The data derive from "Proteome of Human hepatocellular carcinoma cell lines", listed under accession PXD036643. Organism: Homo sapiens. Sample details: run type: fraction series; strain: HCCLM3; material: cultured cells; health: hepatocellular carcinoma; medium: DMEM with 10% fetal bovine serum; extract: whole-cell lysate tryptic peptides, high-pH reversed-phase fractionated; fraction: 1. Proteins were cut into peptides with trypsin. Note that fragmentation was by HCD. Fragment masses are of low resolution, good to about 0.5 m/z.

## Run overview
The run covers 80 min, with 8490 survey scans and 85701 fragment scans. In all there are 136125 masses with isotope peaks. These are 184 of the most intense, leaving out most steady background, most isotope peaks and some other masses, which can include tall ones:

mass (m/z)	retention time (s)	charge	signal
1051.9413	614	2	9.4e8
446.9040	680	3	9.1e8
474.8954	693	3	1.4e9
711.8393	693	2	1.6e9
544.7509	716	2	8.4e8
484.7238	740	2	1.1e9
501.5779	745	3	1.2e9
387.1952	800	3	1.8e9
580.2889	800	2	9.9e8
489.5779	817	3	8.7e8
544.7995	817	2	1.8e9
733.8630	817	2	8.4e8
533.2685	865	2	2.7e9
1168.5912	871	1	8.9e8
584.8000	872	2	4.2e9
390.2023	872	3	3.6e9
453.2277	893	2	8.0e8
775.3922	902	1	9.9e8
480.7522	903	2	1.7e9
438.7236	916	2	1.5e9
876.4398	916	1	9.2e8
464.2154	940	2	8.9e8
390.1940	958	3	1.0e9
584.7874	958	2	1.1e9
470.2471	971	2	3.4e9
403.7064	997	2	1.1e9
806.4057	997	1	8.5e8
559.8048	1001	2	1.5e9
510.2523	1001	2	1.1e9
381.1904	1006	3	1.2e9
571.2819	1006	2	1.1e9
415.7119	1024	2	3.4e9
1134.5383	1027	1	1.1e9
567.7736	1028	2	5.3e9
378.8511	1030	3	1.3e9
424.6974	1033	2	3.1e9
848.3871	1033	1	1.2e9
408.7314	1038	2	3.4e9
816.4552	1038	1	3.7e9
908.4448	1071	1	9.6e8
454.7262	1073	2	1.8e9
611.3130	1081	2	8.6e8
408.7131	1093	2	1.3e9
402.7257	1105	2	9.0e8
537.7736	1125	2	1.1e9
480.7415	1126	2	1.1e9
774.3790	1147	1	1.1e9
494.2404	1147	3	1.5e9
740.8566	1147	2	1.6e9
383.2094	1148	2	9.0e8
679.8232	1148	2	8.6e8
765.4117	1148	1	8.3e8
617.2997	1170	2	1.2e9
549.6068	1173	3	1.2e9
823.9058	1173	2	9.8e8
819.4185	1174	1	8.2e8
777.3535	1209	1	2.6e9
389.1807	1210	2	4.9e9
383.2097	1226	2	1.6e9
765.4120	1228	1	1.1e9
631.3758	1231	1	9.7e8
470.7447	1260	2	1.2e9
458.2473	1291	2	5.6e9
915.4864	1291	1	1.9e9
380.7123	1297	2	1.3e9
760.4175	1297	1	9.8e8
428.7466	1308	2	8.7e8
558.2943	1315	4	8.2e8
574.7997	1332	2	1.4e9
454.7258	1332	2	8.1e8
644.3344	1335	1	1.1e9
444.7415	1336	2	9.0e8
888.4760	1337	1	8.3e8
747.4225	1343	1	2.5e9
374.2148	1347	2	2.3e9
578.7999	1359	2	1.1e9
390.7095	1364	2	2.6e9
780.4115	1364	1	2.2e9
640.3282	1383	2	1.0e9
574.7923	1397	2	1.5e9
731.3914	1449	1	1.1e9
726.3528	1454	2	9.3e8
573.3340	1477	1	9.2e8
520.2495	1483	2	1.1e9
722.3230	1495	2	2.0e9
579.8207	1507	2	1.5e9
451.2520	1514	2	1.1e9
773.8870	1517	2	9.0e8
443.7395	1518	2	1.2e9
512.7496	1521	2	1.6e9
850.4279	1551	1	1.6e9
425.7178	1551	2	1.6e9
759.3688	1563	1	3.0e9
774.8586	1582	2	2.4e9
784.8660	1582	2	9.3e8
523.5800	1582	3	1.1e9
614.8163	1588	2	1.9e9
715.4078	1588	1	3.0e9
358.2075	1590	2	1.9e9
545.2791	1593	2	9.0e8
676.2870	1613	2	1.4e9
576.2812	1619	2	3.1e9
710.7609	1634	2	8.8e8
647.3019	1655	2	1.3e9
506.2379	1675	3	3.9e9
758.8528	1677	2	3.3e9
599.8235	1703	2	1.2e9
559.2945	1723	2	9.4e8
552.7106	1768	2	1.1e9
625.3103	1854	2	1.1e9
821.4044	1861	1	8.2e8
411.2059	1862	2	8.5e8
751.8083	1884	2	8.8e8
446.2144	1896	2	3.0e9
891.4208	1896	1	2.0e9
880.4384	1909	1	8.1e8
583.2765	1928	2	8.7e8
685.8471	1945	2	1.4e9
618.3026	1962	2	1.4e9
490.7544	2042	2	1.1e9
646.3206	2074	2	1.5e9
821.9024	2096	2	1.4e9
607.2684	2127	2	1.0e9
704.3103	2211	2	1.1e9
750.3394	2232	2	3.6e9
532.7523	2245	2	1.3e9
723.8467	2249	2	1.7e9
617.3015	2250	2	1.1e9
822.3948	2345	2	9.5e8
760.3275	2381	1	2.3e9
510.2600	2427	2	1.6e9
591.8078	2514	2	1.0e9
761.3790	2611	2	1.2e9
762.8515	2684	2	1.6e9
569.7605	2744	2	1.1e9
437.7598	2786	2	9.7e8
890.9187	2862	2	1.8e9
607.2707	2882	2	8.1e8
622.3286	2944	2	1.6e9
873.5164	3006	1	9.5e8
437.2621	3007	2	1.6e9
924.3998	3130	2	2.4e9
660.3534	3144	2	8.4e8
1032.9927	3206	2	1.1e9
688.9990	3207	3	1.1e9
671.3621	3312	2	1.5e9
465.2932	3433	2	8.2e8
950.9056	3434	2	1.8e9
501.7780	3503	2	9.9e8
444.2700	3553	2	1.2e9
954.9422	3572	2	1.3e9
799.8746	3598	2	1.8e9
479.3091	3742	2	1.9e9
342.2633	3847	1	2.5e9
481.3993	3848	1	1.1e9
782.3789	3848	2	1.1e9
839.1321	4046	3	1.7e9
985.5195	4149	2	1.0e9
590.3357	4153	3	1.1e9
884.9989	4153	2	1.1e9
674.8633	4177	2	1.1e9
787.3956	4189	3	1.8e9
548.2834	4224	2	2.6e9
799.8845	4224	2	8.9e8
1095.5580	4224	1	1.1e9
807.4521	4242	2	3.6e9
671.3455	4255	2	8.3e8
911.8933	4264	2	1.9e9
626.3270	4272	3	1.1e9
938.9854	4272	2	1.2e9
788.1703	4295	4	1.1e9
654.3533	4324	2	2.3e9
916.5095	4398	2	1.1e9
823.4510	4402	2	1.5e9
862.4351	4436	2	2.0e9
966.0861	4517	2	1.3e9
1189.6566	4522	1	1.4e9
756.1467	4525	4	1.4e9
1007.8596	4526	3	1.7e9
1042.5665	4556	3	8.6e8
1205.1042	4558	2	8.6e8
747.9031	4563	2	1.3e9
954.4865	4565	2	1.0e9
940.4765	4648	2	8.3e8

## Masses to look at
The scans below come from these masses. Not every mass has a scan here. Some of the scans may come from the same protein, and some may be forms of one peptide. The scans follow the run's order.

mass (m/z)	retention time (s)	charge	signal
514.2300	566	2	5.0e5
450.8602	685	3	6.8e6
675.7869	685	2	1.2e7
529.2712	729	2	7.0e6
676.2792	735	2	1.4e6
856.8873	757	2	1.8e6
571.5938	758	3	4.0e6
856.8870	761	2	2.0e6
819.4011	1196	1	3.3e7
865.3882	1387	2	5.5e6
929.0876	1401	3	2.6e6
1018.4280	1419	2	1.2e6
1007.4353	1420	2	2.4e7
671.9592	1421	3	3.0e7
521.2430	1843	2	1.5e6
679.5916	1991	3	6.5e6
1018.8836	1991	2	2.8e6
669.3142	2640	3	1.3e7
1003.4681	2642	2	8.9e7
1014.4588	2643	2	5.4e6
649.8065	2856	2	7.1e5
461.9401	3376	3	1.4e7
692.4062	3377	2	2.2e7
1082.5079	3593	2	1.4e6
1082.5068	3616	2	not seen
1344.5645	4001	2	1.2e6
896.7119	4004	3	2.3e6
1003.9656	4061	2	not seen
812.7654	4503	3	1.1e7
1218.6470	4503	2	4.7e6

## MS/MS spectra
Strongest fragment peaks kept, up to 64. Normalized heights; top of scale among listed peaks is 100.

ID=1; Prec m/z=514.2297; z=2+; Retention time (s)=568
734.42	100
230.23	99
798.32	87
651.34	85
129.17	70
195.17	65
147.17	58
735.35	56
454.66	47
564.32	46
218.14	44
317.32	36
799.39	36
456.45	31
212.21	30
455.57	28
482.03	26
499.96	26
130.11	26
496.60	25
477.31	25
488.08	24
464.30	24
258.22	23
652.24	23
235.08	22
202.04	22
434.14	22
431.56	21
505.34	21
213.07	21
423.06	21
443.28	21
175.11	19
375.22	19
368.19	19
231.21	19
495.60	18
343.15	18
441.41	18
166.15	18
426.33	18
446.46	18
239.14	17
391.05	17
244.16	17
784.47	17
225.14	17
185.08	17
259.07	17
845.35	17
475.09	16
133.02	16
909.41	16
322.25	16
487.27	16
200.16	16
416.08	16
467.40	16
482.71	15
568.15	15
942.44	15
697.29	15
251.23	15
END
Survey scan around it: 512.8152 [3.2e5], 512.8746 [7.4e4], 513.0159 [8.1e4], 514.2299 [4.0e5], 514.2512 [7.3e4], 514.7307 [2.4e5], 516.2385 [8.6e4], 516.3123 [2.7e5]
Interpreted peaks:
| m/z | ion |
|---|---|
| 230.23 | b2 |
| 798.32 | y7 |
| 651.34 | y6 |
| 129.17 | y1-H2O |
| 147.17 | y1 |
| 564.32 | y5 |
| 218.14 | y2 |
| 317.32 | y3 |
| 799.39 | y7 iso1 |
| 212.21 | b2-H2O |
| 477.31 | y4 |
| 464.30 | b4 |
| 652.24 | y6 iso1 |
| 505.34 | precursor-H2O^2 |
| 239.14 | y4^2 |
| 909.41 | y8-NH3 |
| 200.16 | y2-H2O |
Shortlist:
1) TQM[Oxidation]SSC[Carbamidomethyl]VAK [secure, 99%]
Source protein: Cytoskeleton-associated protein 5 (CKAP5, Q14008)

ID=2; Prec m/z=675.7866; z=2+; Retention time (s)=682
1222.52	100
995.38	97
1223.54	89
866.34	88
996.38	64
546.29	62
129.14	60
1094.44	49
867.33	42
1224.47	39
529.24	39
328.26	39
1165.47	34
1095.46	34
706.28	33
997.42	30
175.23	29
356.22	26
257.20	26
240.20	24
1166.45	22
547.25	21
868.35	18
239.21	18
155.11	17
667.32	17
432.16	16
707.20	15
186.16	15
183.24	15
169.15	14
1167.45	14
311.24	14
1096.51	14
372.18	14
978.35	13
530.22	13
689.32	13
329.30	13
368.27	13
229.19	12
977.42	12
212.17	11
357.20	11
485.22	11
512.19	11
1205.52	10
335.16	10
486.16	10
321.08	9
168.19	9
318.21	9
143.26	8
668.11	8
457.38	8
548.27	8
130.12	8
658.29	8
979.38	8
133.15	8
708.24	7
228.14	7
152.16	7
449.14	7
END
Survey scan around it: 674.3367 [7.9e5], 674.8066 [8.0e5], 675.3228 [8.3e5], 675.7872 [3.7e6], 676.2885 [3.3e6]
Interpreted peaks:
| m/z | ion |
|---|---|
| 1222.52 | y10 |
| 995.38 | y7 |
| 1223.54 | y10 iso1 |
| 866.34 | y6 |
| 996.38 | y7 iso1 |
| 546.29 | y4 |
| 1094.44 | y8 |
| 867.33 | y6 iso1 |
| 529.24 | y4-NH3 |
| 328.26 | a4 |
| 1165.47 | y9 |
| 1095.46 | y8 iso1 |
| 706.28 | y5 |
| 175.23 | y1 |
| 356.22 | b4 |
| 257.20 | b3 |
| 240.20 | b3-NH3 |
| 1166.45 | y9 iso1 |
| 547.25 | y4 iso1 |
| 239.21 | b3-H2O |
| 432.16 | y3-NH3 |
| 707.20 | y5 iso1 |
| 186.16 | b2 |
| 169.15 | b2-NH3 |
| 978.35 | y7-NH3 |
| 530.22 | y4-NH3 iso1 |
| 689.32 | y5-NH3 |
| 229.19 | a3 |
| 977.42 | y7-H2O |
| 485.22 | b5 |
| 1205.52 | y10-NH3 |
| 335.16 | y2 |
| 168.19 | b2-H2O |
| 318.21 | y2-NH3 |
| 979.38 | y7-NH3 iso1 |
| 449.14 | y3 |
Shortlist:
1) KGAVEC[Carbamidomethyl]C[Carbamidomethyl]PNC[Carbamidomethyl]R [secure, 99%]
Source protein: DnaJ homolog subfamily A member 1 (DNAJA1, P31689)

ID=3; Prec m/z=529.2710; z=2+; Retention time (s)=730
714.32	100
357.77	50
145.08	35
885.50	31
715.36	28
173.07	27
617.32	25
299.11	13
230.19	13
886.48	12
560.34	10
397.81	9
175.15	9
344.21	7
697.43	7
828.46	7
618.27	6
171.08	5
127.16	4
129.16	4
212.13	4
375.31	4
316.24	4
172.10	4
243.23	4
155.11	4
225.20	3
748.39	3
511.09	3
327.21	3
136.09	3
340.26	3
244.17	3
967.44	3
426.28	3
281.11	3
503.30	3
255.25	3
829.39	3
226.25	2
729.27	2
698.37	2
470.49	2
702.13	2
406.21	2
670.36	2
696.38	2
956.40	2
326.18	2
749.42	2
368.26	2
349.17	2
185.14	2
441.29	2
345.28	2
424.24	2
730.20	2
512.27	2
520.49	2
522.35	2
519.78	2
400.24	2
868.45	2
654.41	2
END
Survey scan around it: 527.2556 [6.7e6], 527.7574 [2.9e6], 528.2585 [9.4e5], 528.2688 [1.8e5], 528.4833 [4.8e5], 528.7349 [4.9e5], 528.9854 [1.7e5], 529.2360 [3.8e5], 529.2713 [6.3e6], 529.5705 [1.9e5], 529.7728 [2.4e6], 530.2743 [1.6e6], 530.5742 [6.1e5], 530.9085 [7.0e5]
Interpreted peaks:
| m/z | ion |
|---|---|
| 714.32 | y7 |
| 357.77 | y7^2 |
| 145.08 | a2 |
| 885.50 | y9 |
| 715.36 | y7 iso1 |
| 173.07 | b2 |
| 617.32 | y6 |
| 230.19 | b3 |
| 886.48 | y9 iso1 |
| 560.34 | y5 |
| 175.15 | y1 |
| 344.21 | b4 |
| 697.43 | y7-NH3 |
| 828.46 | y8 |
| 618.27 | y6 iso1 |
| 212.13 | b3-H2O |
| 375.31 | y3 |
| 316.24 | a4 |
| 155.11 | b2-H2O |
| 327.21 | b4-NH3 |
| 503.30 | y4 |
| 829.39 | y8 iso1 |
| 698.37 | y7-NH3 iso1 |
| 696.38 | y7-H2O |
| 326.18 | b4-H2O |
| 441.29 | b5 |
| 424.24 | b5-NH3 |
| 868.45 | y9-NH3 |
Shortlist:
1) TAGNPGGQTVR [secure, 99%]
Source protein: Multifunctional protein CAD (CAD, P27708)

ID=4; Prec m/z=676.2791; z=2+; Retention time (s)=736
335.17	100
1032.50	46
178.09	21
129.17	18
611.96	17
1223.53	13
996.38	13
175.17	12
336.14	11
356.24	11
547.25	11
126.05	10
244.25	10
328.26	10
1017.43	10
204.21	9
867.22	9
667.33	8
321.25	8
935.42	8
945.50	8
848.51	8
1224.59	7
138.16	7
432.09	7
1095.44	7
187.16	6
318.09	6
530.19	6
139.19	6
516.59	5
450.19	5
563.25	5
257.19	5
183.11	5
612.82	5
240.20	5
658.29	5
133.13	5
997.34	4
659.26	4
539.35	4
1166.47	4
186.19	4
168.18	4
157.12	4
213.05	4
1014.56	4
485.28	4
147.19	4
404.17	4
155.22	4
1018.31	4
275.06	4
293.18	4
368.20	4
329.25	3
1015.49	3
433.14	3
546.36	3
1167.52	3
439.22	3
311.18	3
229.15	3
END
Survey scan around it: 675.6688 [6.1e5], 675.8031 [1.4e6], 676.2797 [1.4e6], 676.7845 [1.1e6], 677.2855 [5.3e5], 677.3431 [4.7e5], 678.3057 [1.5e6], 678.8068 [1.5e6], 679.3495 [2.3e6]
Against scan 2, this peptide measures about 0.98 Da heavier. Shared peaks include that scan's b2, b3, b4, b5, y1 and y2.
Interpreted peaks:
| m/z | ion |
|---|---|
| 335.17 | y2 |
| 1223.53 | y10 |
| 996.38 | y7 |
| 175.17 | y1 |
| 356.24 | b4 |
| 547.25 | y4 |
| 328.26 | a4 |
| 1017.43 | b9 |
| 867.22 | y6 |
| 667.33 | precursor-H2O^2 |
| 1224.59 | y10 iso1 |
| 432.09 | y3-H2O |
| 1095.44 | y8 |
| 318.09 | y2-NH3 |
| 530.19 | y4-NH3 |
| 450.19 | y3 |
| 257.19 | b3 |
| 240.20 | b3-NH3 |
| 997.34 | y7 iso1 |
| 1166.47 | y9 |
| 186.19 | b2 |
| 168.18 | b2-H2O |
| 157.12 | y1-H2O |
| 485.28 | b5 |
| 1018.31 | b9 iso1 |
| 1167.52 | y9 iso1 |
| 229.15 | a3 |
Shortlist:
1) KGAVEC[Carbamidomethyl]C[Carbamidomethyl]PN[Deamidated]C[Carbamidomethyl]R [secure, 99%]
Source protein: DnaJ homolog subfamily A member 1 (DNAJA1, P31689)

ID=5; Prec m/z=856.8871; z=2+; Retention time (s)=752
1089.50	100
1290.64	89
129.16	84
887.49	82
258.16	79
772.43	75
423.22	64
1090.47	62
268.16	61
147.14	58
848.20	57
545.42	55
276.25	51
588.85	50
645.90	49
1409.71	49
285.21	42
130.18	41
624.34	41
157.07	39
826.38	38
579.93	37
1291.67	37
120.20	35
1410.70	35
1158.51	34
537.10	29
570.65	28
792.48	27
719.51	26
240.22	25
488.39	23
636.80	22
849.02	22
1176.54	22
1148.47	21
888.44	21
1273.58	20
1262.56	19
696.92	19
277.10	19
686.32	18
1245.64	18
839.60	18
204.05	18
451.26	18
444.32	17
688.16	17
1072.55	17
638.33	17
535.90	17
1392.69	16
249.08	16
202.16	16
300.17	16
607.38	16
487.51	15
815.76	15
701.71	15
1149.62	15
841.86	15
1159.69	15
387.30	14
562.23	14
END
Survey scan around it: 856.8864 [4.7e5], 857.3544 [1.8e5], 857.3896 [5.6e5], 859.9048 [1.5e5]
Interpreted peaks:
| m/z | ion |
|---|---|
| 1089.50 | b10 |
| 1290.64 | b12 |
| 129.16 | a1 |
| 887.49 | b8 |
| 258.16 | y2-H2O |
| 772.43 | b7 |
| 423.22 | y3 |
| 1090.47 | b10 iso1 |
| 268.16 | b2-NH3 |
| 147.14 | y1 |
| 848.20 | precursor-H2O^2 |
| 545.42 | b10^2 |
| 276.25 | y2 |
| 588.85 | b11^2 |
| 645.90 | b12^2 |
| 285.21 | b2 |
| 624.34 | y5 |
| 826.38 | y7 |
| 1291.67 | b12 iso1 |
| 120.20 | immonium F |
| 1158.51 | b11-H2O |
| 719.51 | b13^2 |
| 1176.54 | b11 |
| 888.44 | b8 iso1 |
| 1273.58 | b12-NH3 |
| 1262.56 | a12 |
| 451.26 | b4-H2O |
| 444.32 | b8^2 |
| 1072.55 | b10-NH3 |
| 607.38 | y5-NH3 |
| 1159.69 | b11-H2O iso1 |
Shortlist:
1) RKPSTSDDSDSNFEK [secure, 99%]
Source protein: DNA topoisomerase 2-alpha (TOP2A, P11388)

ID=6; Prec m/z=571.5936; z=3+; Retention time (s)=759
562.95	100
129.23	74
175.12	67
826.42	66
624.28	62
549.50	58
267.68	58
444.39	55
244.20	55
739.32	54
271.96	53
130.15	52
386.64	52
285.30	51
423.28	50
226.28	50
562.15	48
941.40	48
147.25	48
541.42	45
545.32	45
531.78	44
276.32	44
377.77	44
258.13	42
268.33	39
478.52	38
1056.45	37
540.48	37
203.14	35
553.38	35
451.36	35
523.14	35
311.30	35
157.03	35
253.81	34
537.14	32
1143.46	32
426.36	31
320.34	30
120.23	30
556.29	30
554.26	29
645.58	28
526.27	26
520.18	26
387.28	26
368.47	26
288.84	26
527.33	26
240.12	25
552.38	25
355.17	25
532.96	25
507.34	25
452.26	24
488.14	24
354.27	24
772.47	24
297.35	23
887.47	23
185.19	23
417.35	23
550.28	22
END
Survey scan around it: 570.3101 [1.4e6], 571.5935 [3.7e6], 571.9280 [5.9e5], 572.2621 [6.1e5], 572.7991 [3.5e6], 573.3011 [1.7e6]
Same neutral mass as scan 5, in a different charge state and at about the same time. Shared peaks include scan 5's b8^2, b10^2, b12^2, y1, y2, y3, y5 and y7.
Interpreted peaks:
| m/z | ion |
|---|---|
| 129.23 | a1 or y1-H2O |
| 826.42 | y7 |
| 624.28 | y5 |
| 444.39 | b8^2 |
| 739.32 | y6 |
| 386.64 | b7^2 |
| 285.30 | b2 |
| 423.28 | y3 |
| 941.40 | y8 |
| 147.25 | y1 |
| 545.32 | b10^2 |
| 276.32 | y2 |
| 1056.45 | y9 |
| 523.14 | b14^3 |
| 537.14 | y4 |
| 1143.46 | y10 |
| 120.23 | immonium F |
| 645.58 | b12^2 |
| 552.38 | b5-H2O |
| 488.14 | b9^2 |
| 354.27 | a3 |
| 772.47 | b7 |
| 887.47 | b8 |
Shortlist:
1) RKPSTSDDSDSNFEK [secure, 99%]
Source protein: DNA topoisomerase 2-alpha (TOP2A, P11388)

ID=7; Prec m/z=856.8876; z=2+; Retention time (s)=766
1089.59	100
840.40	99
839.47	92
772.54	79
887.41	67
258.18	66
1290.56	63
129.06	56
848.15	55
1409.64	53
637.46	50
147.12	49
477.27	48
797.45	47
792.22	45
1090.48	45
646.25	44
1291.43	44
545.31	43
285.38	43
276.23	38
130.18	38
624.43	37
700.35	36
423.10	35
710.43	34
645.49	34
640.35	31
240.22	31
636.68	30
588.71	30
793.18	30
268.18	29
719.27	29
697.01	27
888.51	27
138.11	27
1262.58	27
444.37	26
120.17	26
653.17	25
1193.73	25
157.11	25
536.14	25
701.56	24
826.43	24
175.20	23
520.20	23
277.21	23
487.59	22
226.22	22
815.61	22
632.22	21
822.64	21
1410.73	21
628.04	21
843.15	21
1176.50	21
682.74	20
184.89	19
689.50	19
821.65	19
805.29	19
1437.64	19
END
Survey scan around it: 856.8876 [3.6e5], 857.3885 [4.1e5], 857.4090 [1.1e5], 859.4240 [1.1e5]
The same precursor as scan 5 and at about the same time. The peaks in common include that scan's b10^2, b11, b12, y1, y2, y3, y5 and y7.
Interpreted peaks:
| m/z | ion |
|---|---|
| 1089.59 | b10 |
| 772.54 | b7 |
| 887.41 | b8 |
| 1290.56 | b12 |
| 129.06 | a1 or y1-H2O |
| 848.15 | precursor-H2O^2 |
| 147.12 | y1 |
| 1090.48 | b10 iso1 |
| 1291.43 | b12 iso1 |
| 545.31 | b10^2 |
| 285.38 | b2 |
| 276.23 | y2 |
| 624.43 | y5 |
| 423.10 | y3 |
| 640.35 | b6-NH3 |
| 268.18 | b2-NH3 |
| 888.51 | b8 iso1 |
| 444.37 | b8^2 |
| 120.17 | immonium F |
| 826.43 | y7 |
| 1176.50 | b11 |
| 1437.64 | b13 |
Shortlist:
1) RKPSTSDDSDSNFEK [secure, 99%]
Source protein: DNA topoisomerase 2-alpha (TOP2A, P11388)

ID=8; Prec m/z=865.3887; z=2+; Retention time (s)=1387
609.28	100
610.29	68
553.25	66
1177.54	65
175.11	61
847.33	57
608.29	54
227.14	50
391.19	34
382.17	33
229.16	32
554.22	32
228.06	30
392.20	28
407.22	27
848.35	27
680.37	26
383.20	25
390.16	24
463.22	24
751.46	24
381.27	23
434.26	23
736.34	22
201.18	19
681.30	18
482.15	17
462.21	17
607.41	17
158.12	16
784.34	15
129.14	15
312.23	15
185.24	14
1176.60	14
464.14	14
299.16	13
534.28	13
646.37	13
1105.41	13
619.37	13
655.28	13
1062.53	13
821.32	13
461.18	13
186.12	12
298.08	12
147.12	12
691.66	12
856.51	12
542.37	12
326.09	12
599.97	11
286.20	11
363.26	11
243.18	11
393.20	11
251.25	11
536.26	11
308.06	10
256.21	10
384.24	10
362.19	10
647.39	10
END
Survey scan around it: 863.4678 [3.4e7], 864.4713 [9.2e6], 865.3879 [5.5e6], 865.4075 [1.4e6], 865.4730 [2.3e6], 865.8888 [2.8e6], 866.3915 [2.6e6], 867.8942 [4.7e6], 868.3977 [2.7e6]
Interpreted peaks:
| m/z | ion |
|---|---|
| 553.25 | y4 |
| 1177.54 | b10 |
| 175.11 | y1 |
| 229.16 | b2 |
| 751.46 | y12^2 |
| 201.18 | a2 |
| 158.12 | y1-NH3 |
| 784.34 | a7 |
| 312.23 | b3-H2O |
| 1176.60 | y9 |
| 655.28 | a6 |
| 1062.53 | b9 |
| 856.51 | precursor-H2O^2 |
| 286.20 | y2-NH3 |
| 536.26 | b5-H2O or y4-NH3 |
Shortlist:
1) VETSDEEIHDLHQR and a sodium ion in place of a proton (+21.982 Da), position not fixed by the fragments [uncertain, 40%]
Source protein: Epoxide hydrolase 1 (EPHX1, P07099), if the peptide is right

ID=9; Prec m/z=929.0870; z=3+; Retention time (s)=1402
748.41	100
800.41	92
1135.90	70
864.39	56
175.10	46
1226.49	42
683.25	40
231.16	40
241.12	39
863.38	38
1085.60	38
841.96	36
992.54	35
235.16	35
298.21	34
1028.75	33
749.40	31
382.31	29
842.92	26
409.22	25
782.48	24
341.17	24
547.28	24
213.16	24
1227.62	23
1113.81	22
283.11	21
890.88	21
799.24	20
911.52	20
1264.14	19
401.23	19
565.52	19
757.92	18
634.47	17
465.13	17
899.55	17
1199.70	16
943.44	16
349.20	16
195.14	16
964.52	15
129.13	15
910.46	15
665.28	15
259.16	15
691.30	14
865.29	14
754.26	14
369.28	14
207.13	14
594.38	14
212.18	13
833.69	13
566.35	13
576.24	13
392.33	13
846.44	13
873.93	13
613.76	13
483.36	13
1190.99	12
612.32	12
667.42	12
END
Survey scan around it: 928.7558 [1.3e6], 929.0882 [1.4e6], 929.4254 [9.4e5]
Interpreted peaks:
| m/z | ion |
|---|---|
| 748.41 | y7 |
| 800.41 | y21^3 |
| 1135.90 | y20^2 |
| 175.10 | y1 |
| 1226.49 | y11 |
| 231.16 | a2 |
| 241.12 | b2-H2O |
| 863.38 | y8 |
| 841.96 | y15^2 |
| 992.54 | y9 |
| 1028.75 | y18^2 |
| 749.40 | y7 iso1 |
| 409.22 | y3 |
| 1227.62 | y11 iso1 |
| 565.52 | y10^2 |
| 634.47 | y5 |
| 899.55 | y16^2 |
| 1199.70 | y21^2 |
| 665.28 | b12^2 |
| 259.16 | b2 |
| 691.30 | y6 |
| 613.76 | y11^2 |
Shortlist:
1) EEGAQTLEEDRAQTPHEDGGPQPHR selected as M+1 [favoured, 65%]
2) EEGAQTLEEDRAQ[Deamidated]TPHEDGGPQPHR [outside chance, 15%]
Either deamidation, or the instrument picked a heavier isotope.
Source protein: E3 ubiquitin-protein ligase TRIM56 (TRIM56, Q9BRZ2), if the peptide is right

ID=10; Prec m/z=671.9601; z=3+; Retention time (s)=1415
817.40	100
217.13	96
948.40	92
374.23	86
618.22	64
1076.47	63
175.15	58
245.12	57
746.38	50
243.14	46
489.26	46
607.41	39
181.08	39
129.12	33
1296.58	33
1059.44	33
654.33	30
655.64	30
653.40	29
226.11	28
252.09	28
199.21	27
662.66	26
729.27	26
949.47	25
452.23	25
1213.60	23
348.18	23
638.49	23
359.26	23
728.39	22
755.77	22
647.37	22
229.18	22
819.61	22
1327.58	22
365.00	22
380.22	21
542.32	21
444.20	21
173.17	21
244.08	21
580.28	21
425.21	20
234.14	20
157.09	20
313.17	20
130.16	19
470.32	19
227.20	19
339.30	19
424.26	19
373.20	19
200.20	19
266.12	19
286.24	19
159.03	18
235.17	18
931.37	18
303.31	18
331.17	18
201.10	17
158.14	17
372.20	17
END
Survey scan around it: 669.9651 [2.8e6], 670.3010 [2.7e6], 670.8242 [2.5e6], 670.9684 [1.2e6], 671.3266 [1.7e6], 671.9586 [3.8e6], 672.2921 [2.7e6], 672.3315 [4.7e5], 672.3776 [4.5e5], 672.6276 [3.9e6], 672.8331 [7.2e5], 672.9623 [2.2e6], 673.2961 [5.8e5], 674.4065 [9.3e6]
Interpreted peaks:
| m/z | ion |
|---|---|
| 817.40 | y7 |
| 217.13 | a2 |
| 948.40 | y8 |
| 374.23 | y3 |
| 618.22 | y5 |
| 1076.47 | y9 |
| 175.15 | y1 |
| 245.12 | b2 |
| 746.38 | y6 |
| 489.26 | y4 |
| 607.41 | y10^2 |
| 949.47 | y8 iso1 |
| 1213.60 | y10 |
| 359.26 | b3 |
| 728.39 | y6-H2O |
| 1327.58 | y11 |
| 157.09 | y1-H2O |
| 286.24 | y2-NH3 |
| 931.37 | y8-NH3 |
| 303.31 | y2 |
| 331.17 | a3 |
Shortlist:
1) DENQSINHQMAQEDAQR [secure, 99%]
Source protein: Annexin A7 (ANXA7, P20073)

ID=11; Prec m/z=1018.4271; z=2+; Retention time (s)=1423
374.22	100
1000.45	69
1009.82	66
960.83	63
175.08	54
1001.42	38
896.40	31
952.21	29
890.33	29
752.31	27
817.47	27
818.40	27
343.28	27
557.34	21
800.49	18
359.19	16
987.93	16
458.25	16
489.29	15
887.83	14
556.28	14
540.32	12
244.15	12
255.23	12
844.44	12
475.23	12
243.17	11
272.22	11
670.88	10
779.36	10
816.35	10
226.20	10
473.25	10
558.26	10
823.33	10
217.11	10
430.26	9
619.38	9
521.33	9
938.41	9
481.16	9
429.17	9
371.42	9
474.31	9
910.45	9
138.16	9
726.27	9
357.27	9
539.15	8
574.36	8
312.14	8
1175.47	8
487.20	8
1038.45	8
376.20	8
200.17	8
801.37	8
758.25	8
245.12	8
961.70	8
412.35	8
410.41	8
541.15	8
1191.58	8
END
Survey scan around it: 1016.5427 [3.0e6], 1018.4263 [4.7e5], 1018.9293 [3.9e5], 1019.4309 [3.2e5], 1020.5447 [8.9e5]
Interpreted peaks: none made
Shortlist: none found

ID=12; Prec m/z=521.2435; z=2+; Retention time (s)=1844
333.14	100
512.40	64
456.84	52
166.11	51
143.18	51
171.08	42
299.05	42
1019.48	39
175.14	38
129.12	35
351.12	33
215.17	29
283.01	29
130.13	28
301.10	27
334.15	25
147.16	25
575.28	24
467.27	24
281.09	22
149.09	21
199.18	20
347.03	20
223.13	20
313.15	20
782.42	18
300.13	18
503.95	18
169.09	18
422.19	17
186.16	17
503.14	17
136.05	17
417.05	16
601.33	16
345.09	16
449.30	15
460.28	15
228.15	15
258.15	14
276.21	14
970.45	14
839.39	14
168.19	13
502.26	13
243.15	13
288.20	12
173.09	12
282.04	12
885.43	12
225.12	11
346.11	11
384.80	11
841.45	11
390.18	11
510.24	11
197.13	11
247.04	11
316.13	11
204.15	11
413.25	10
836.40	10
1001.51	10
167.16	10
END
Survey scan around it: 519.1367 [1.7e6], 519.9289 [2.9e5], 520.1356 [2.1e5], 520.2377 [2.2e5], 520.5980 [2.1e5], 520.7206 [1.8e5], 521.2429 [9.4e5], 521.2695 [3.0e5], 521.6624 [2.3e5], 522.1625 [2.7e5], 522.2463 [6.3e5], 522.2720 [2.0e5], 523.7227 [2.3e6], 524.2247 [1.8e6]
Interpreted peaks:
| m/z | ion |
|---|---|
| 333.14 | y3 |
| 512.40 | precursor-H2O^2 |
| 456.84 | y8^2 |
| 175.14 | y1 |
| 215.17 | a2 |
| 575.28 | y5 |
| 467.27 | b4 |
| 228.15 | y2-H2O |
| 243.15 | b2 |
| 288.20 | y5^2 |
| 225.12 | b2-H2O |
| 316.13 | y3-NH3 |
Shortlist:
1) ELSDLESAR with a sodium ion in place of a proton (+21.982 Da) (unlocalised) [probable, 90%]
Source protein: Multifunctional protein CAD (CAD, P27708)

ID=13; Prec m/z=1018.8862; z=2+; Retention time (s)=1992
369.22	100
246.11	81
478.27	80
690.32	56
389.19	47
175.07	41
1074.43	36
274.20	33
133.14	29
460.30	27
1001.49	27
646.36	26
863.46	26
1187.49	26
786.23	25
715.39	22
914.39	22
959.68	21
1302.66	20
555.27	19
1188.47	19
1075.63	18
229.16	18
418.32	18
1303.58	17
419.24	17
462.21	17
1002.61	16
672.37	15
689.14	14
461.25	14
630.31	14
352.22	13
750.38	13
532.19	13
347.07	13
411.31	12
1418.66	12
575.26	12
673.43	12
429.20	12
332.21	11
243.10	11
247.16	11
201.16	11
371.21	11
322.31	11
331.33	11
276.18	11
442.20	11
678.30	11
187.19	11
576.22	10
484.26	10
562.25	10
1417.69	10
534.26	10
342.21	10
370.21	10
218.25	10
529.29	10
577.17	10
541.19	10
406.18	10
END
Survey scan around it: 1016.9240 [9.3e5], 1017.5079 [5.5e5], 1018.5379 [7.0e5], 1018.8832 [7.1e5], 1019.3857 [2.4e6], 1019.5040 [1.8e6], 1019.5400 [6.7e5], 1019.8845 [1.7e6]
Interpreted peaks:
| m/z | ion |
|---|---|
| 369.22 | y3 |
| 246.11 | a2 |
| 389.19 | b3 |
| 175.07 | y1 |
| 1074.43 | y9 |
| 274.20 | b2 |
| 133.14 | a1 |
| 1187.49 | y10 |
| 786.23 | y7 |
| 715.39 | y6 |
| 914.39 | y8 |
| 1302.66 | y11 |
| 555.27 | y5 |
| 1188.47 | y10 iso1 |
| 1303.58 | y11 iso1 |
| 352.22 | y3-NH3 |
| 371.21 | b3-H2O |
| 484.26 | y4 |
| 1417.69 | y12 |
| 370.21 | y3 iso1 |
Shortlist:
1) C[Carbamidomethyl]LDC[Carbamidomethyl]ADDLC[Carbamidomethyl]QAC[Carbamidomethyl]ADGHR [secure, 99%]
Source protein: E3 ubiquitin-protein ligase TRIM56 (TRIM56, Q9BRZ2)

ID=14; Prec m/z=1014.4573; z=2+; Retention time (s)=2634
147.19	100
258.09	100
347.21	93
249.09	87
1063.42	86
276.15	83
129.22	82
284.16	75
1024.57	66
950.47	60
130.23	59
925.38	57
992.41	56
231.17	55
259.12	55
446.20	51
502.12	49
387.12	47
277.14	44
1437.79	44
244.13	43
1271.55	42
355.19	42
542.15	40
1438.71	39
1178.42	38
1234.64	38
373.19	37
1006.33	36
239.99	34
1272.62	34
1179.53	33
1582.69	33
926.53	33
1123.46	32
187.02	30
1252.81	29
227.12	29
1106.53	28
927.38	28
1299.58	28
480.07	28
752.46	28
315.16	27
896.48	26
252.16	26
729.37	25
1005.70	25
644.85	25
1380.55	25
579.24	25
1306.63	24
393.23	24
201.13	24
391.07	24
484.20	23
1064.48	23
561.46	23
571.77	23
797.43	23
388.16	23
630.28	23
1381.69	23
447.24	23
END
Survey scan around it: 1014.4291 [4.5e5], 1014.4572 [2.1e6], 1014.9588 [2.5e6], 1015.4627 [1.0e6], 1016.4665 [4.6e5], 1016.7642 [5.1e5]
Interpreted peaks: none made
Shortlist: unidentified

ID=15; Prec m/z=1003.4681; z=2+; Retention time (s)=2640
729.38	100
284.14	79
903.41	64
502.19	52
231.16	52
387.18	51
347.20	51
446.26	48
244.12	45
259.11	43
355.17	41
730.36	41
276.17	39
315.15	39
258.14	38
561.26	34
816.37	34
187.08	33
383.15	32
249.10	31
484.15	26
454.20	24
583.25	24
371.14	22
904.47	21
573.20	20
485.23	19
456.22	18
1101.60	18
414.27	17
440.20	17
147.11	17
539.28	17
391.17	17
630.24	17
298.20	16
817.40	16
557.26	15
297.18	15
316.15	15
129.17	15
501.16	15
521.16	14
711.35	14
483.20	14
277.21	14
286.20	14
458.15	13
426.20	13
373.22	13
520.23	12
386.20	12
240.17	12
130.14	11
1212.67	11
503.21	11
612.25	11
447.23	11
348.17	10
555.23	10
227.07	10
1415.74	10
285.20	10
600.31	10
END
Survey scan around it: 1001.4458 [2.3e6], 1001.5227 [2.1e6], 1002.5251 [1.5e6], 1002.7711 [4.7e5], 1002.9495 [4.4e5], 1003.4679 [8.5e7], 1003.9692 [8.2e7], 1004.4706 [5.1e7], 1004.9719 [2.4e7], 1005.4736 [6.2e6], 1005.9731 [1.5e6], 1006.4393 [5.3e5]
Interpreted peaks:
| m/z | ion |
|---|---|
| 729.38 | y7 |
| 903.41 | y9 |
| 502.19 | b4-H2O |
| 387.18 | b3-H2O |
| 347.20 | y3 |
| 446.26 | y4 |
| 259.11 | b2-H2O |
| 730.36 | y7 iso1 |
| 276.17 | y2 |
| 258.14 | y2-H2O |
| 561.26 | y5 |
| 816.37 | y8 |
| 249.10 | a2 |
| 904.47 | y9 iso1 |
| 573.20 | b5-H2O |
| 1101.60 | y11 |
| 147.11 | y1 |
| 630.24 | b6-H2O |
| 817.40 | y8 iso1 |
| 129.17 | y1-H2O |
| 711.35 | y7-H2O |
| 520.23 | b4 |
| 1212.67 | y12-NH3 |
| 447.23 | y4 iso1 |
| 1415.74 | y14 |
Shortlist:
1) EFQDAGEQVVSSPADVAEK [secure, 99%]
Source protein: 3-hydroxyisobutyrate dehydrogenase, mitochondrial (HIBADH, P31937)

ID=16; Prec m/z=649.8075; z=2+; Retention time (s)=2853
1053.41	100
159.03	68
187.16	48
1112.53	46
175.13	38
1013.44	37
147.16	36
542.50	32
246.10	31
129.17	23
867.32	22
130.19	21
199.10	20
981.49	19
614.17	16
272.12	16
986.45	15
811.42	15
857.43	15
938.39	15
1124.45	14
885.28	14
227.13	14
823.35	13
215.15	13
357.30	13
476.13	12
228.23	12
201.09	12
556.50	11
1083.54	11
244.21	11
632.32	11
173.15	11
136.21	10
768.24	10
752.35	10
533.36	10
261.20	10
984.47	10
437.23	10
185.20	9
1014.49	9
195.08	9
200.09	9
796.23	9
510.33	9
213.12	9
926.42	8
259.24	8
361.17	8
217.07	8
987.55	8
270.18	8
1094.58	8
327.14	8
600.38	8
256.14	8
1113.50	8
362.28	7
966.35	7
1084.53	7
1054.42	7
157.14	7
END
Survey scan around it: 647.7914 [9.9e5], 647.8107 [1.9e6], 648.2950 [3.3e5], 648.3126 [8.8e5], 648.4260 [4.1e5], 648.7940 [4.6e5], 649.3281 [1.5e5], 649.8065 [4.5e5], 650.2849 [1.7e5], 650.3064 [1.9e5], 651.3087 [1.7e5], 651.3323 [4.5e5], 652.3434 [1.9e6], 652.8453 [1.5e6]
Interpreted peaks:
| m/z | ion |
|---|---|
| 1053.41 | b10 |
| 159.03 | a2 |
| 187.16 | b2 |
| 1112.53 | y10 |
| 1013.44 | y9 |
| 147.16 | y1 |
| 246.10 | y2 |
| 129.17 | y1-H2O |
| 811.42 | y7 |
| 938.39 | b9 |
| 823.35 | b8 |
| 476.13 | y4 |
| 752.35 | b7 |
| 1014.49 | y9 iso1 |
| 926.42 | y8 |
| 361.17 | y3 |
| 1094.58 | y10-H2O |
| 1113.50 | y10 iso1 |
| 1054.42 | b10 iso1 |
Shortlist:
1) SVVSDLEADDVK, carrying a sodium ion in place of a proton (+21.982 Da) at an undetermined site [probable, 90%]
Source protein: DNA topoisomerase 2-alpha (TOP2A, P11388)

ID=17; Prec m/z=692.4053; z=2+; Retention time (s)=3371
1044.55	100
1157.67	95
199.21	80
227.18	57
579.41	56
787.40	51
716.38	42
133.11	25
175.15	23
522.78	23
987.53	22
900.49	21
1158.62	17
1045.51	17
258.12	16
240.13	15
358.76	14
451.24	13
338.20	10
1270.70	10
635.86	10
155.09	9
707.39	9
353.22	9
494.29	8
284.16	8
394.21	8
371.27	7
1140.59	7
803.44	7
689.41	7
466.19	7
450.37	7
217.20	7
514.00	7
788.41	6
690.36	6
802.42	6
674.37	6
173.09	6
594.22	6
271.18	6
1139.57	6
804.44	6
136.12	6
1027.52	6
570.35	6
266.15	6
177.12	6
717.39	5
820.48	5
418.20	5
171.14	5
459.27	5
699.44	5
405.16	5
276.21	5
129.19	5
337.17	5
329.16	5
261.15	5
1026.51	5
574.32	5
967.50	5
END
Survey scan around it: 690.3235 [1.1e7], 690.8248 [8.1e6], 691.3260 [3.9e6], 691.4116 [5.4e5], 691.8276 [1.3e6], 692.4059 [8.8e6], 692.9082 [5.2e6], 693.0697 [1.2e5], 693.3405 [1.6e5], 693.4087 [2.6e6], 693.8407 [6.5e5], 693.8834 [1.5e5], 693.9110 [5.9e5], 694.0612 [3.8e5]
Interpreted peaks:
| m/z | ion |
|---|---|
| 1044.55 | y9 |
| 1157.67 | y10 |
| 199.21 | a2 |
| 227.18 | b2 |
| 579.41 | y4 or y10^2 |
| 787.40 | y6 |
| 716.38 | y5 |
| 175.15 | y1 |
| 522.78 | y9^2 |
| 987.53 | y8 |
| 900.49 | y7 |
| 1158.62 | y10 iso1 |
| 1045.51 | y9 iso1 |
| 451.24 | y3 |
| 338.20 | y2 |
| 1270.70 | y11 |
| 635.86 | y11^2 |
| 494.29 | y8^2 |
| 1140.59 | y10-NH3 |
| 788.41 | y6 iso1 |
| 1139.57 | y10-H2O |
| 136.12 | immonium Y |
| 1027.52 | y9-NH3 |
| 717.39 | y5 iso1 |
| 699.44 | y5-NH3 |
| 1026.51 | y9-H2O |
Shortlist:
1) ILLGSLAHQIYR [secure, 99%]
Source protein: 3-hydroxyisobutyrate dehydrogenase, mitochondrial (HIBADH, P31937)

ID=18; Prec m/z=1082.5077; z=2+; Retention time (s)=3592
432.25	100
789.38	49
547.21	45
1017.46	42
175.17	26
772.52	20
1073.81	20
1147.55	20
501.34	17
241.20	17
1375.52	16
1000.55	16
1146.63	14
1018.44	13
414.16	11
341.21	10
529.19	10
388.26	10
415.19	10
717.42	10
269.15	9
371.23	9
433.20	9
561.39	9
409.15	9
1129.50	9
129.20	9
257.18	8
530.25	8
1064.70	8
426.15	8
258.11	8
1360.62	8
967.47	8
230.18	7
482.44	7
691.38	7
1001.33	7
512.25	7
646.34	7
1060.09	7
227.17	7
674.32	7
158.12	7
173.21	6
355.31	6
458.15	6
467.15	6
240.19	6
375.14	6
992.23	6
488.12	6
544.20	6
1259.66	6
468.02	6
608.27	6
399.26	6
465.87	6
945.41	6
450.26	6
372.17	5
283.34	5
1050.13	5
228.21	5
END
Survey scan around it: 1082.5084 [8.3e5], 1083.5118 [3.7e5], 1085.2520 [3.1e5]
Interpreted peaks:
| m/z | ion |
|---|---|
| 432.25 | y4 |
| 789.38 | b6 |
| 547.21 | y5 |
| 1017.46 | b8 |
| 175.17 | y1 |
| 1073.81 | precursor-H2O^2 |
| 1147.55 | y10 |
| 1375.52 | y12 |
| 1000.55 | b8-NH3 or y9-H2O |
| 1146.63 | b9 |
| 1018.44 | y9 |
| 414.16 | y4-H2O |
| 529.19 | y5-H2O |
| 269.15 | b2-NH3 |
| 433.20 | b3 |
| 561.39 | b4 |
| 1129.50 | b9-NH3 or y10-H2O |
| 129.20 | a1 |
| 257.18 | y2-NH3 |
| 1360.62 | a11 |
| 646.34 | a5 |
| 674.32 | b5 |
| 158.12 | y1-NH3 |
| 375.14 | y3 |
| 544.20 | b4-NH3 |
| 1259.66 | b10 |
Shortlist:
1) REFQLDLDEIENDN[Deamidated]GTVR [secure, 99%]
Source protein: Cytoskeleton-associated protein 5 (CKAP5, Q14008)

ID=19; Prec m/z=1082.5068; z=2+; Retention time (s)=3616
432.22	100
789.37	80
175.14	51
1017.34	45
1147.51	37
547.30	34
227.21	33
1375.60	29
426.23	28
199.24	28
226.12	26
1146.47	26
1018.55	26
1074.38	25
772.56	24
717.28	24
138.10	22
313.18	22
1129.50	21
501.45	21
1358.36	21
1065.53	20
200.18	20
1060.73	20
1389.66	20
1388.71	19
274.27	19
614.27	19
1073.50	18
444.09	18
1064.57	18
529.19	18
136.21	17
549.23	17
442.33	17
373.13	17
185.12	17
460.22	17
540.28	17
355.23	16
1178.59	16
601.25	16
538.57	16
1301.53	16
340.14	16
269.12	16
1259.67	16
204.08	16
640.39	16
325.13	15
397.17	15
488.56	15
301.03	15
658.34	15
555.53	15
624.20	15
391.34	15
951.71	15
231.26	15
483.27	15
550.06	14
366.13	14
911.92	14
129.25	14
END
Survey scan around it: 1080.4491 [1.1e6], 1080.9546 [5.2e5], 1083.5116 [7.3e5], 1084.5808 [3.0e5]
The same precursor as scan 18 and at about the same time. The peaks in common include scan 18's b8, b9, b10, y1, y4, y5, y10 and y12.
Interpreted peaks:
| m/z | ion |
|---|---|
| 432.22 | y4 |
| 789.37 | b6 |
| 175.14 | y1 |
| 1017.34 | b8 |
| 1147.51 | y10 |
| 547.30 | y5 |
| 1375.60 | y12 |
| 1146.47 | b9 |
| 1129.50 | b9-NH3 or y10-H2O |
| 1389.66 | b11 iso1 |
| 1388.71 | b11 |
| 274.27 | y2 |
| 1073.50 | precursor-H2O^2 |
| 269.12 | b2-NH3 |
| 1259.67 | b10 |
Shortlist:
1) REFQLDLDEIENDN[Deamidated]GTVR [secure, 99%]
Source protein: Cytoskeleton-associated protein 5 (CKAP5, Q14008)

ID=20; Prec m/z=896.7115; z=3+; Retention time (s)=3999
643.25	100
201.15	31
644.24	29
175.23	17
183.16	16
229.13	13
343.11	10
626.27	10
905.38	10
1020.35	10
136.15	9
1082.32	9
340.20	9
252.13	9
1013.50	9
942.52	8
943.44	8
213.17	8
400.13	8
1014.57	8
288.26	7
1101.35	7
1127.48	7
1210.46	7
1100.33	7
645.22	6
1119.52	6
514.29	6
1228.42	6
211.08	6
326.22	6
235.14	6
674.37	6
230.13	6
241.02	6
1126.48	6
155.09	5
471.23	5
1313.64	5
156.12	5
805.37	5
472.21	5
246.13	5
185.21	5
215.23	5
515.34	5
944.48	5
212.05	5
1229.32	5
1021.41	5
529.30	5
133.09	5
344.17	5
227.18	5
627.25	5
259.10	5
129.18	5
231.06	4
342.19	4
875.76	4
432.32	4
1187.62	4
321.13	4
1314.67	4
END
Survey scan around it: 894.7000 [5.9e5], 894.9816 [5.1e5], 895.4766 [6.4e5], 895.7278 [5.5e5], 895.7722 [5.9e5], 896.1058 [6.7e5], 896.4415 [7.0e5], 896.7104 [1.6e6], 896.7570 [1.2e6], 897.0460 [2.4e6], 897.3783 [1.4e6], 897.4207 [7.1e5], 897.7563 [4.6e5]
Interpreted peaks:
| m/z | ion |
|---|---|
| 643.25 | y5 |
| 201.15 | a2 |
| 644.24 | y5 iso1 |
| 175.23 | y1 |
| 229.13 | b2 |
| 626.27 | y5-NH3 |
| 905.38 | y7 |
| 1020.35 | y8 |
| 1082.32 | b9-H2O |
| 340.20 | b3-H2O |
| 1210.46 | b10-H2O |
| 1100.33 | b9 |
| 1119.52 | y9 |
| 1228.42 | b10 |
| 211.08 | b2-H2O |
| 1229.32 | b10 iso1 |
| 1021.41 | y8 iso1 |
| 529.30 | y4-NH3 |
| 627.25 | y5-NH3 iso1 |
| 432.32 | y3 |
Shortlist:
1) EVEETDEMDQVELVDFDPNQER + a sodium ion in place of a proton (+21.982 Da) (site open) [uncertain, 40%]
Source protein: DnaJ homolog subfamily A member 1 (DNAJA1, P31689), if the peptide is right

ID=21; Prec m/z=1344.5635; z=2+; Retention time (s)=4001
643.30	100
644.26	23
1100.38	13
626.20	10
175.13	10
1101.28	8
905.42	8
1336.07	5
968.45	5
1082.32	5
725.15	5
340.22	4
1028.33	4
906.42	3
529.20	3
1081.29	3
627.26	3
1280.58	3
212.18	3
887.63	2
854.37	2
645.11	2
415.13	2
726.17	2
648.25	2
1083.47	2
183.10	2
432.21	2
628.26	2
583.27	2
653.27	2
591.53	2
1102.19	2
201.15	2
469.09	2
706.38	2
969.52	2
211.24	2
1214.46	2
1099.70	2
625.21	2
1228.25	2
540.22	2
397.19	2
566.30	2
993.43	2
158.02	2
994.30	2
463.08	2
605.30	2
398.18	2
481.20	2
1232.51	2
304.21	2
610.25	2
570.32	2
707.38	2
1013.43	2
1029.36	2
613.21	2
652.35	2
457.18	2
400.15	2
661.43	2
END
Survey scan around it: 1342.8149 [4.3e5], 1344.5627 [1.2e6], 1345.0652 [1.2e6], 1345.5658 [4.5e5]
Interpreted peaks:
| m/z | ion |
|---|---|
| 643.30 | y5 |
| 644.26 | y5 iso1 |
| 1100.38 | b9 |
| 626.20 | y5-NH3 |
| 175.13 | y1 |
| 1101.28 | b9 iso1 |
| 905.42 | y7 |
| 1082.32 | b9-H2O |
| 725.15 | b6 |
| 340.22 | b3-H2O |
| 906.42 | y7 iso1 |
| 529.20 | y4-NH3 |
| 627.26 | y5-NH3 iso1 |
| 854.37 | b7 |
| 415.13 | y3-NH3 |
| 726.17 | b6 iso1 |
| 1083.47 | b9-H2O iso1 |
| 432.21 | y3 |
| 201.15 | a2 |
| 469.09 | b4-H2O |
| 304.21 | y2 |
Shortlist:
1) EVEETDEMDQVELVDFDPNQER with a sodium ion in place of a proton (+21.982 Da) (unlocalised) [probable, 90%]
Source protein: DnaJ homolog subfamily A member 1 (DNAJA1, P31689)

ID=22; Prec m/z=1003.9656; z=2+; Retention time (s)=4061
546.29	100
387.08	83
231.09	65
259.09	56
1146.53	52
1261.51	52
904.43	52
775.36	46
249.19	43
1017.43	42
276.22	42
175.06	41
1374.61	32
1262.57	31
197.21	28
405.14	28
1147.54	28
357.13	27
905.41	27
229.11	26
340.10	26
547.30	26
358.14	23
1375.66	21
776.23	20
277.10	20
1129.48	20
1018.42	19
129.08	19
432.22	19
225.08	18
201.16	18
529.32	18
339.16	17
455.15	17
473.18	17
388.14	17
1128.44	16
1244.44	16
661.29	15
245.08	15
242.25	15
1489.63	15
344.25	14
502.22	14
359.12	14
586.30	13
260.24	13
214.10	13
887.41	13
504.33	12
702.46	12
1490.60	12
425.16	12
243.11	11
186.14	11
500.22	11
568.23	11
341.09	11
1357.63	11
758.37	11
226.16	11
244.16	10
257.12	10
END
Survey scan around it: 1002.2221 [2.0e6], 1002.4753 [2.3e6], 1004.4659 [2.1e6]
Interpreted peaks:
| m/z | ion |
|---|---|
| 546.29 | y5 |
| 387.08 | b3-H2O |
| 259.09 | b2-H2O |
| 1146.53 | y10 |
| 1261.51 | y11 |
| 904.43 | y8 |
| 775.36 | y7 |
| 249.19 | a2 |
| 1017.43 | y9 |
| 175.06 | y1 |
| 1374.61 | y12 |
| 1262.57 | y11 iso1 |
| 405.14 | b3 |
| 1147.54 | y10 iso1 |
| 357.13 | y3-H2O |
| 905.41 | y8 iso1 |
| 547.30 | y5 iso1 |
| 1375.66 | y12 iso1 |
| 776.23 | y7 iso1 |
| 277.10 | b2 |
| 1129.48 | y10-NH3 |
| 1018.42 | y9 iso1 |
| 432.22 | y4 |
| 529.32 | y5-NH3 |
| 1128.44 | y10-H2O |
| 661.29 | y6 |
| 1489.63 | y13 |
| 1490.60 | y13 iso1 |
| 500.22 | b4-H2O |
| 1357.63 | y12-NH3 |
| 758.37 | y7-NH3 |
| 257.12 | y2-NH3 |
Shortlist:
1) EFQLDLDEIENDNGTVR [secure, 99%]
Source protein: Cytoskeleton-associated protein 5 (CKAP5, Q14008)

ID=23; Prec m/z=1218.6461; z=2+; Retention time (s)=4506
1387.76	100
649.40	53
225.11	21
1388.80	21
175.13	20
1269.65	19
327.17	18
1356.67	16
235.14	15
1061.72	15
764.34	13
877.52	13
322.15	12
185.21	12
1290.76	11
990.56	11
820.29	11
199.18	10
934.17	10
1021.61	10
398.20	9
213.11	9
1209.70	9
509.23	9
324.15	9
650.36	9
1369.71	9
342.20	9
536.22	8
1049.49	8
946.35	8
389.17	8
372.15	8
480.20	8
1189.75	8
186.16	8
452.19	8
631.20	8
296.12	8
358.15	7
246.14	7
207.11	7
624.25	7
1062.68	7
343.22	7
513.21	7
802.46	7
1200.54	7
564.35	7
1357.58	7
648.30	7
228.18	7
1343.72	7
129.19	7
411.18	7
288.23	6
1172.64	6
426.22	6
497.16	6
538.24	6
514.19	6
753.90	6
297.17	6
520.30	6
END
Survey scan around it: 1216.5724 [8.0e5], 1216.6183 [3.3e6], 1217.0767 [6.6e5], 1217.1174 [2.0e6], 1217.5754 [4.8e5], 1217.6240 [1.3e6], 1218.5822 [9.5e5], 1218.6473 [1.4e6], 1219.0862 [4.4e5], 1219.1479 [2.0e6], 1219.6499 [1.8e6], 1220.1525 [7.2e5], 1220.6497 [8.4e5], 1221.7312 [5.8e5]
Interpreted peaks:
| m/z | ion |
|---|---|
| 1387.76 | y12 |
| 649.40 | y5 |
| 1388.80 | y12 iso1 |
| 175.13 | y1 |
| 327.17 | b3 |
| 1061.72 | y9 |
| 764.34 | y6 |
| 877.52 | y7 |
| 185.21 | a2 |
| 1290.76 | y11 |
| 990.56 | y8 |
| 934.17 | y17^2 |
| 398.20 | b4 |
| 213.11 | b2 |
| 1209.70 | precursor-H2O^2 |
| 650.36 | y5 iso1 |
| 1369.71 | y12-H2O |
| 536.22 | y4 |
| 1049.49 | b11 |
| 389.17 | y3 |
| 372.15 | y3-NH3 |
| 1189.75 | y10 |
| 624.25 | b13^2 |
| 1062.68 | y9 iso1 |
| 288.23 | y2 |
| 1172.64 | y10-NH3 |
| 753.90 | y13-H2O^2 |
Shortlist:
1) VINAGDGVGEHPTQALLDIFTIR [secure, 99%]
Source protein: Multifunctional protein CAD (CAD, P27708)

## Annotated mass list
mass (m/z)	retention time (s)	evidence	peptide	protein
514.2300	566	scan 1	TQM[Oxidation]SSC[Carbamidomethyl]VAK	CKAP5
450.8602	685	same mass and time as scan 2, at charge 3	KGAVEC[Carbamidomethyl]C[Carbamidomethyl]PNC[Carbamidomethyl]R	DNAJA1
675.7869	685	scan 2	KGAVEC[Carbamidomethyl]C[Carbamidomethyl]PNC[Carbamidomethyl]R	DNAJA1
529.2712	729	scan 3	TAGNPGGQTVR	CAD
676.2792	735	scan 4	KGAVEC[Carbamidomethyl]C[Carbamidomethyl]PN[Deamidated]C[Carbamidomethyl]R	DNAJA1
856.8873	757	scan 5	RKPSTSDDSDSNFEK	TOP2A
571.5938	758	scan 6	RKPSTSDDSDSNFEK	TOP2A
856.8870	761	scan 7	RKPSTSDDSDSNFEK	TOP2A
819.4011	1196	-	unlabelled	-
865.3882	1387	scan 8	VETSDEEIHDLHQR + a sodium ion in place of a proton (+21.982 Da) (site open) (only a guess)	EPHX1, if the peptide is right
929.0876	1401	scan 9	EEGAQTLEEDRAQTPHEDGGPQPHR selected as M+1 (uncertain)	TRIM56, if the peptide is right
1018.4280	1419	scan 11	unlabelled	-
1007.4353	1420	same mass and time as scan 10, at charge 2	DENQSINHQMAQEDAQR	ANXA7
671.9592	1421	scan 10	DENQSINHQMAQEDAQR	ANXA7
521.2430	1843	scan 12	ELSDLESAR with a sodium ion in place of a proton (+21.982 Da) (unlocalised)	CAD
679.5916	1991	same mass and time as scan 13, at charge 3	C[Carbamidomethyl]LDC[Carbamidomethyl]ADDLC[Carbamidomethyl]QAC[Carbamidomethyl]ADGHR	TRIM56
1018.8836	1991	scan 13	C[Carbamidomethyl]LDC[Carbamidomethyl]ADDLC[Carbamidomethyl]QAC[Carbamidomethyl]ADGHR	TRIM56
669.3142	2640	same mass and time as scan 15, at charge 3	EFQDAGEQVVSSPADVAEK	HIBADH
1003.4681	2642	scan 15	EFQDAGEQVVSSPADVAEK	HIBADH
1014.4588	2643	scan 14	unlabelled	-
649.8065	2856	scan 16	SVVSDLEADDVK, carrying a sodium ion in place of a proton (+21.982 Da) at an undetermined site	TOP2A
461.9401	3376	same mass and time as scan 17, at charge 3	ILLGSLAHQIYR	HIBADH
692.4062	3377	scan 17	ILLGSLAHQIYR	HIBADH
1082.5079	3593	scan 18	REFQLDLDEIENDN[Deamidated]GTVR	CKAP5
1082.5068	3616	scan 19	REFQLDLDEIENDN[Deamidated]GTVR	CKAP5
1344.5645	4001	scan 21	EVEETDEMDQVELVDFDPNQER plus a sodium ion in place of a proton (+21.982 Da), site not determined	DNAJA1
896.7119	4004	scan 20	EVEETDEMDQVELVDFDPNQER and a sodium ion in place of a proton (+21.982 Da), position not fixed by the fragments (only a guess)	DNAJA1, if the peptide is right
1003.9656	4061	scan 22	EFQLDLDEIENDNGTVR	CKAP5
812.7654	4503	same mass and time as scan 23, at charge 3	VINAGDGVGEHPTQALLDIFTIR	CAD
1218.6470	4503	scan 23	VINAGDGVGEHPTQALLDIFTIR	CAD

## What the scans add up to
- Scans 1, 18, 19 and 22: 3 peptides of Cytoskeleton-associated protein 5 (CKAP5, Q14008). These scans cover residues 1198-1206 and 1482-1499 of its 2032 residues.
- Scans 2, 4 and 21: 2 peptides of DnaJ homolog subfamily A member 1 (DNAJA1, P31689). These scans cover residues 144-154 and 351-372 of its 397 residues. Scan 20 may belong here too.
- Scans 3, 12 and 23: 3 peptides of Multifunctional protein CAD (CAD, P27708). These scans cover residues 361-371, 1067-1075 and 2042-2064 of its 2225 residues.
- Scans 5, 6, 7 and 16: 2 peptides of DNA topoisomerase 2-alpha (TOP2A, P11388). These scans cover residues 1374-1385 and 1466-1480 of its 1531 residues.
- Scans 15 and 17: 2 peptides of 3-hydroxyisobutyrate dehydrogenase, mitochondrial (HIBADH, P31937). These scans cover residues 77-95 and 300-311 of its 336 residues.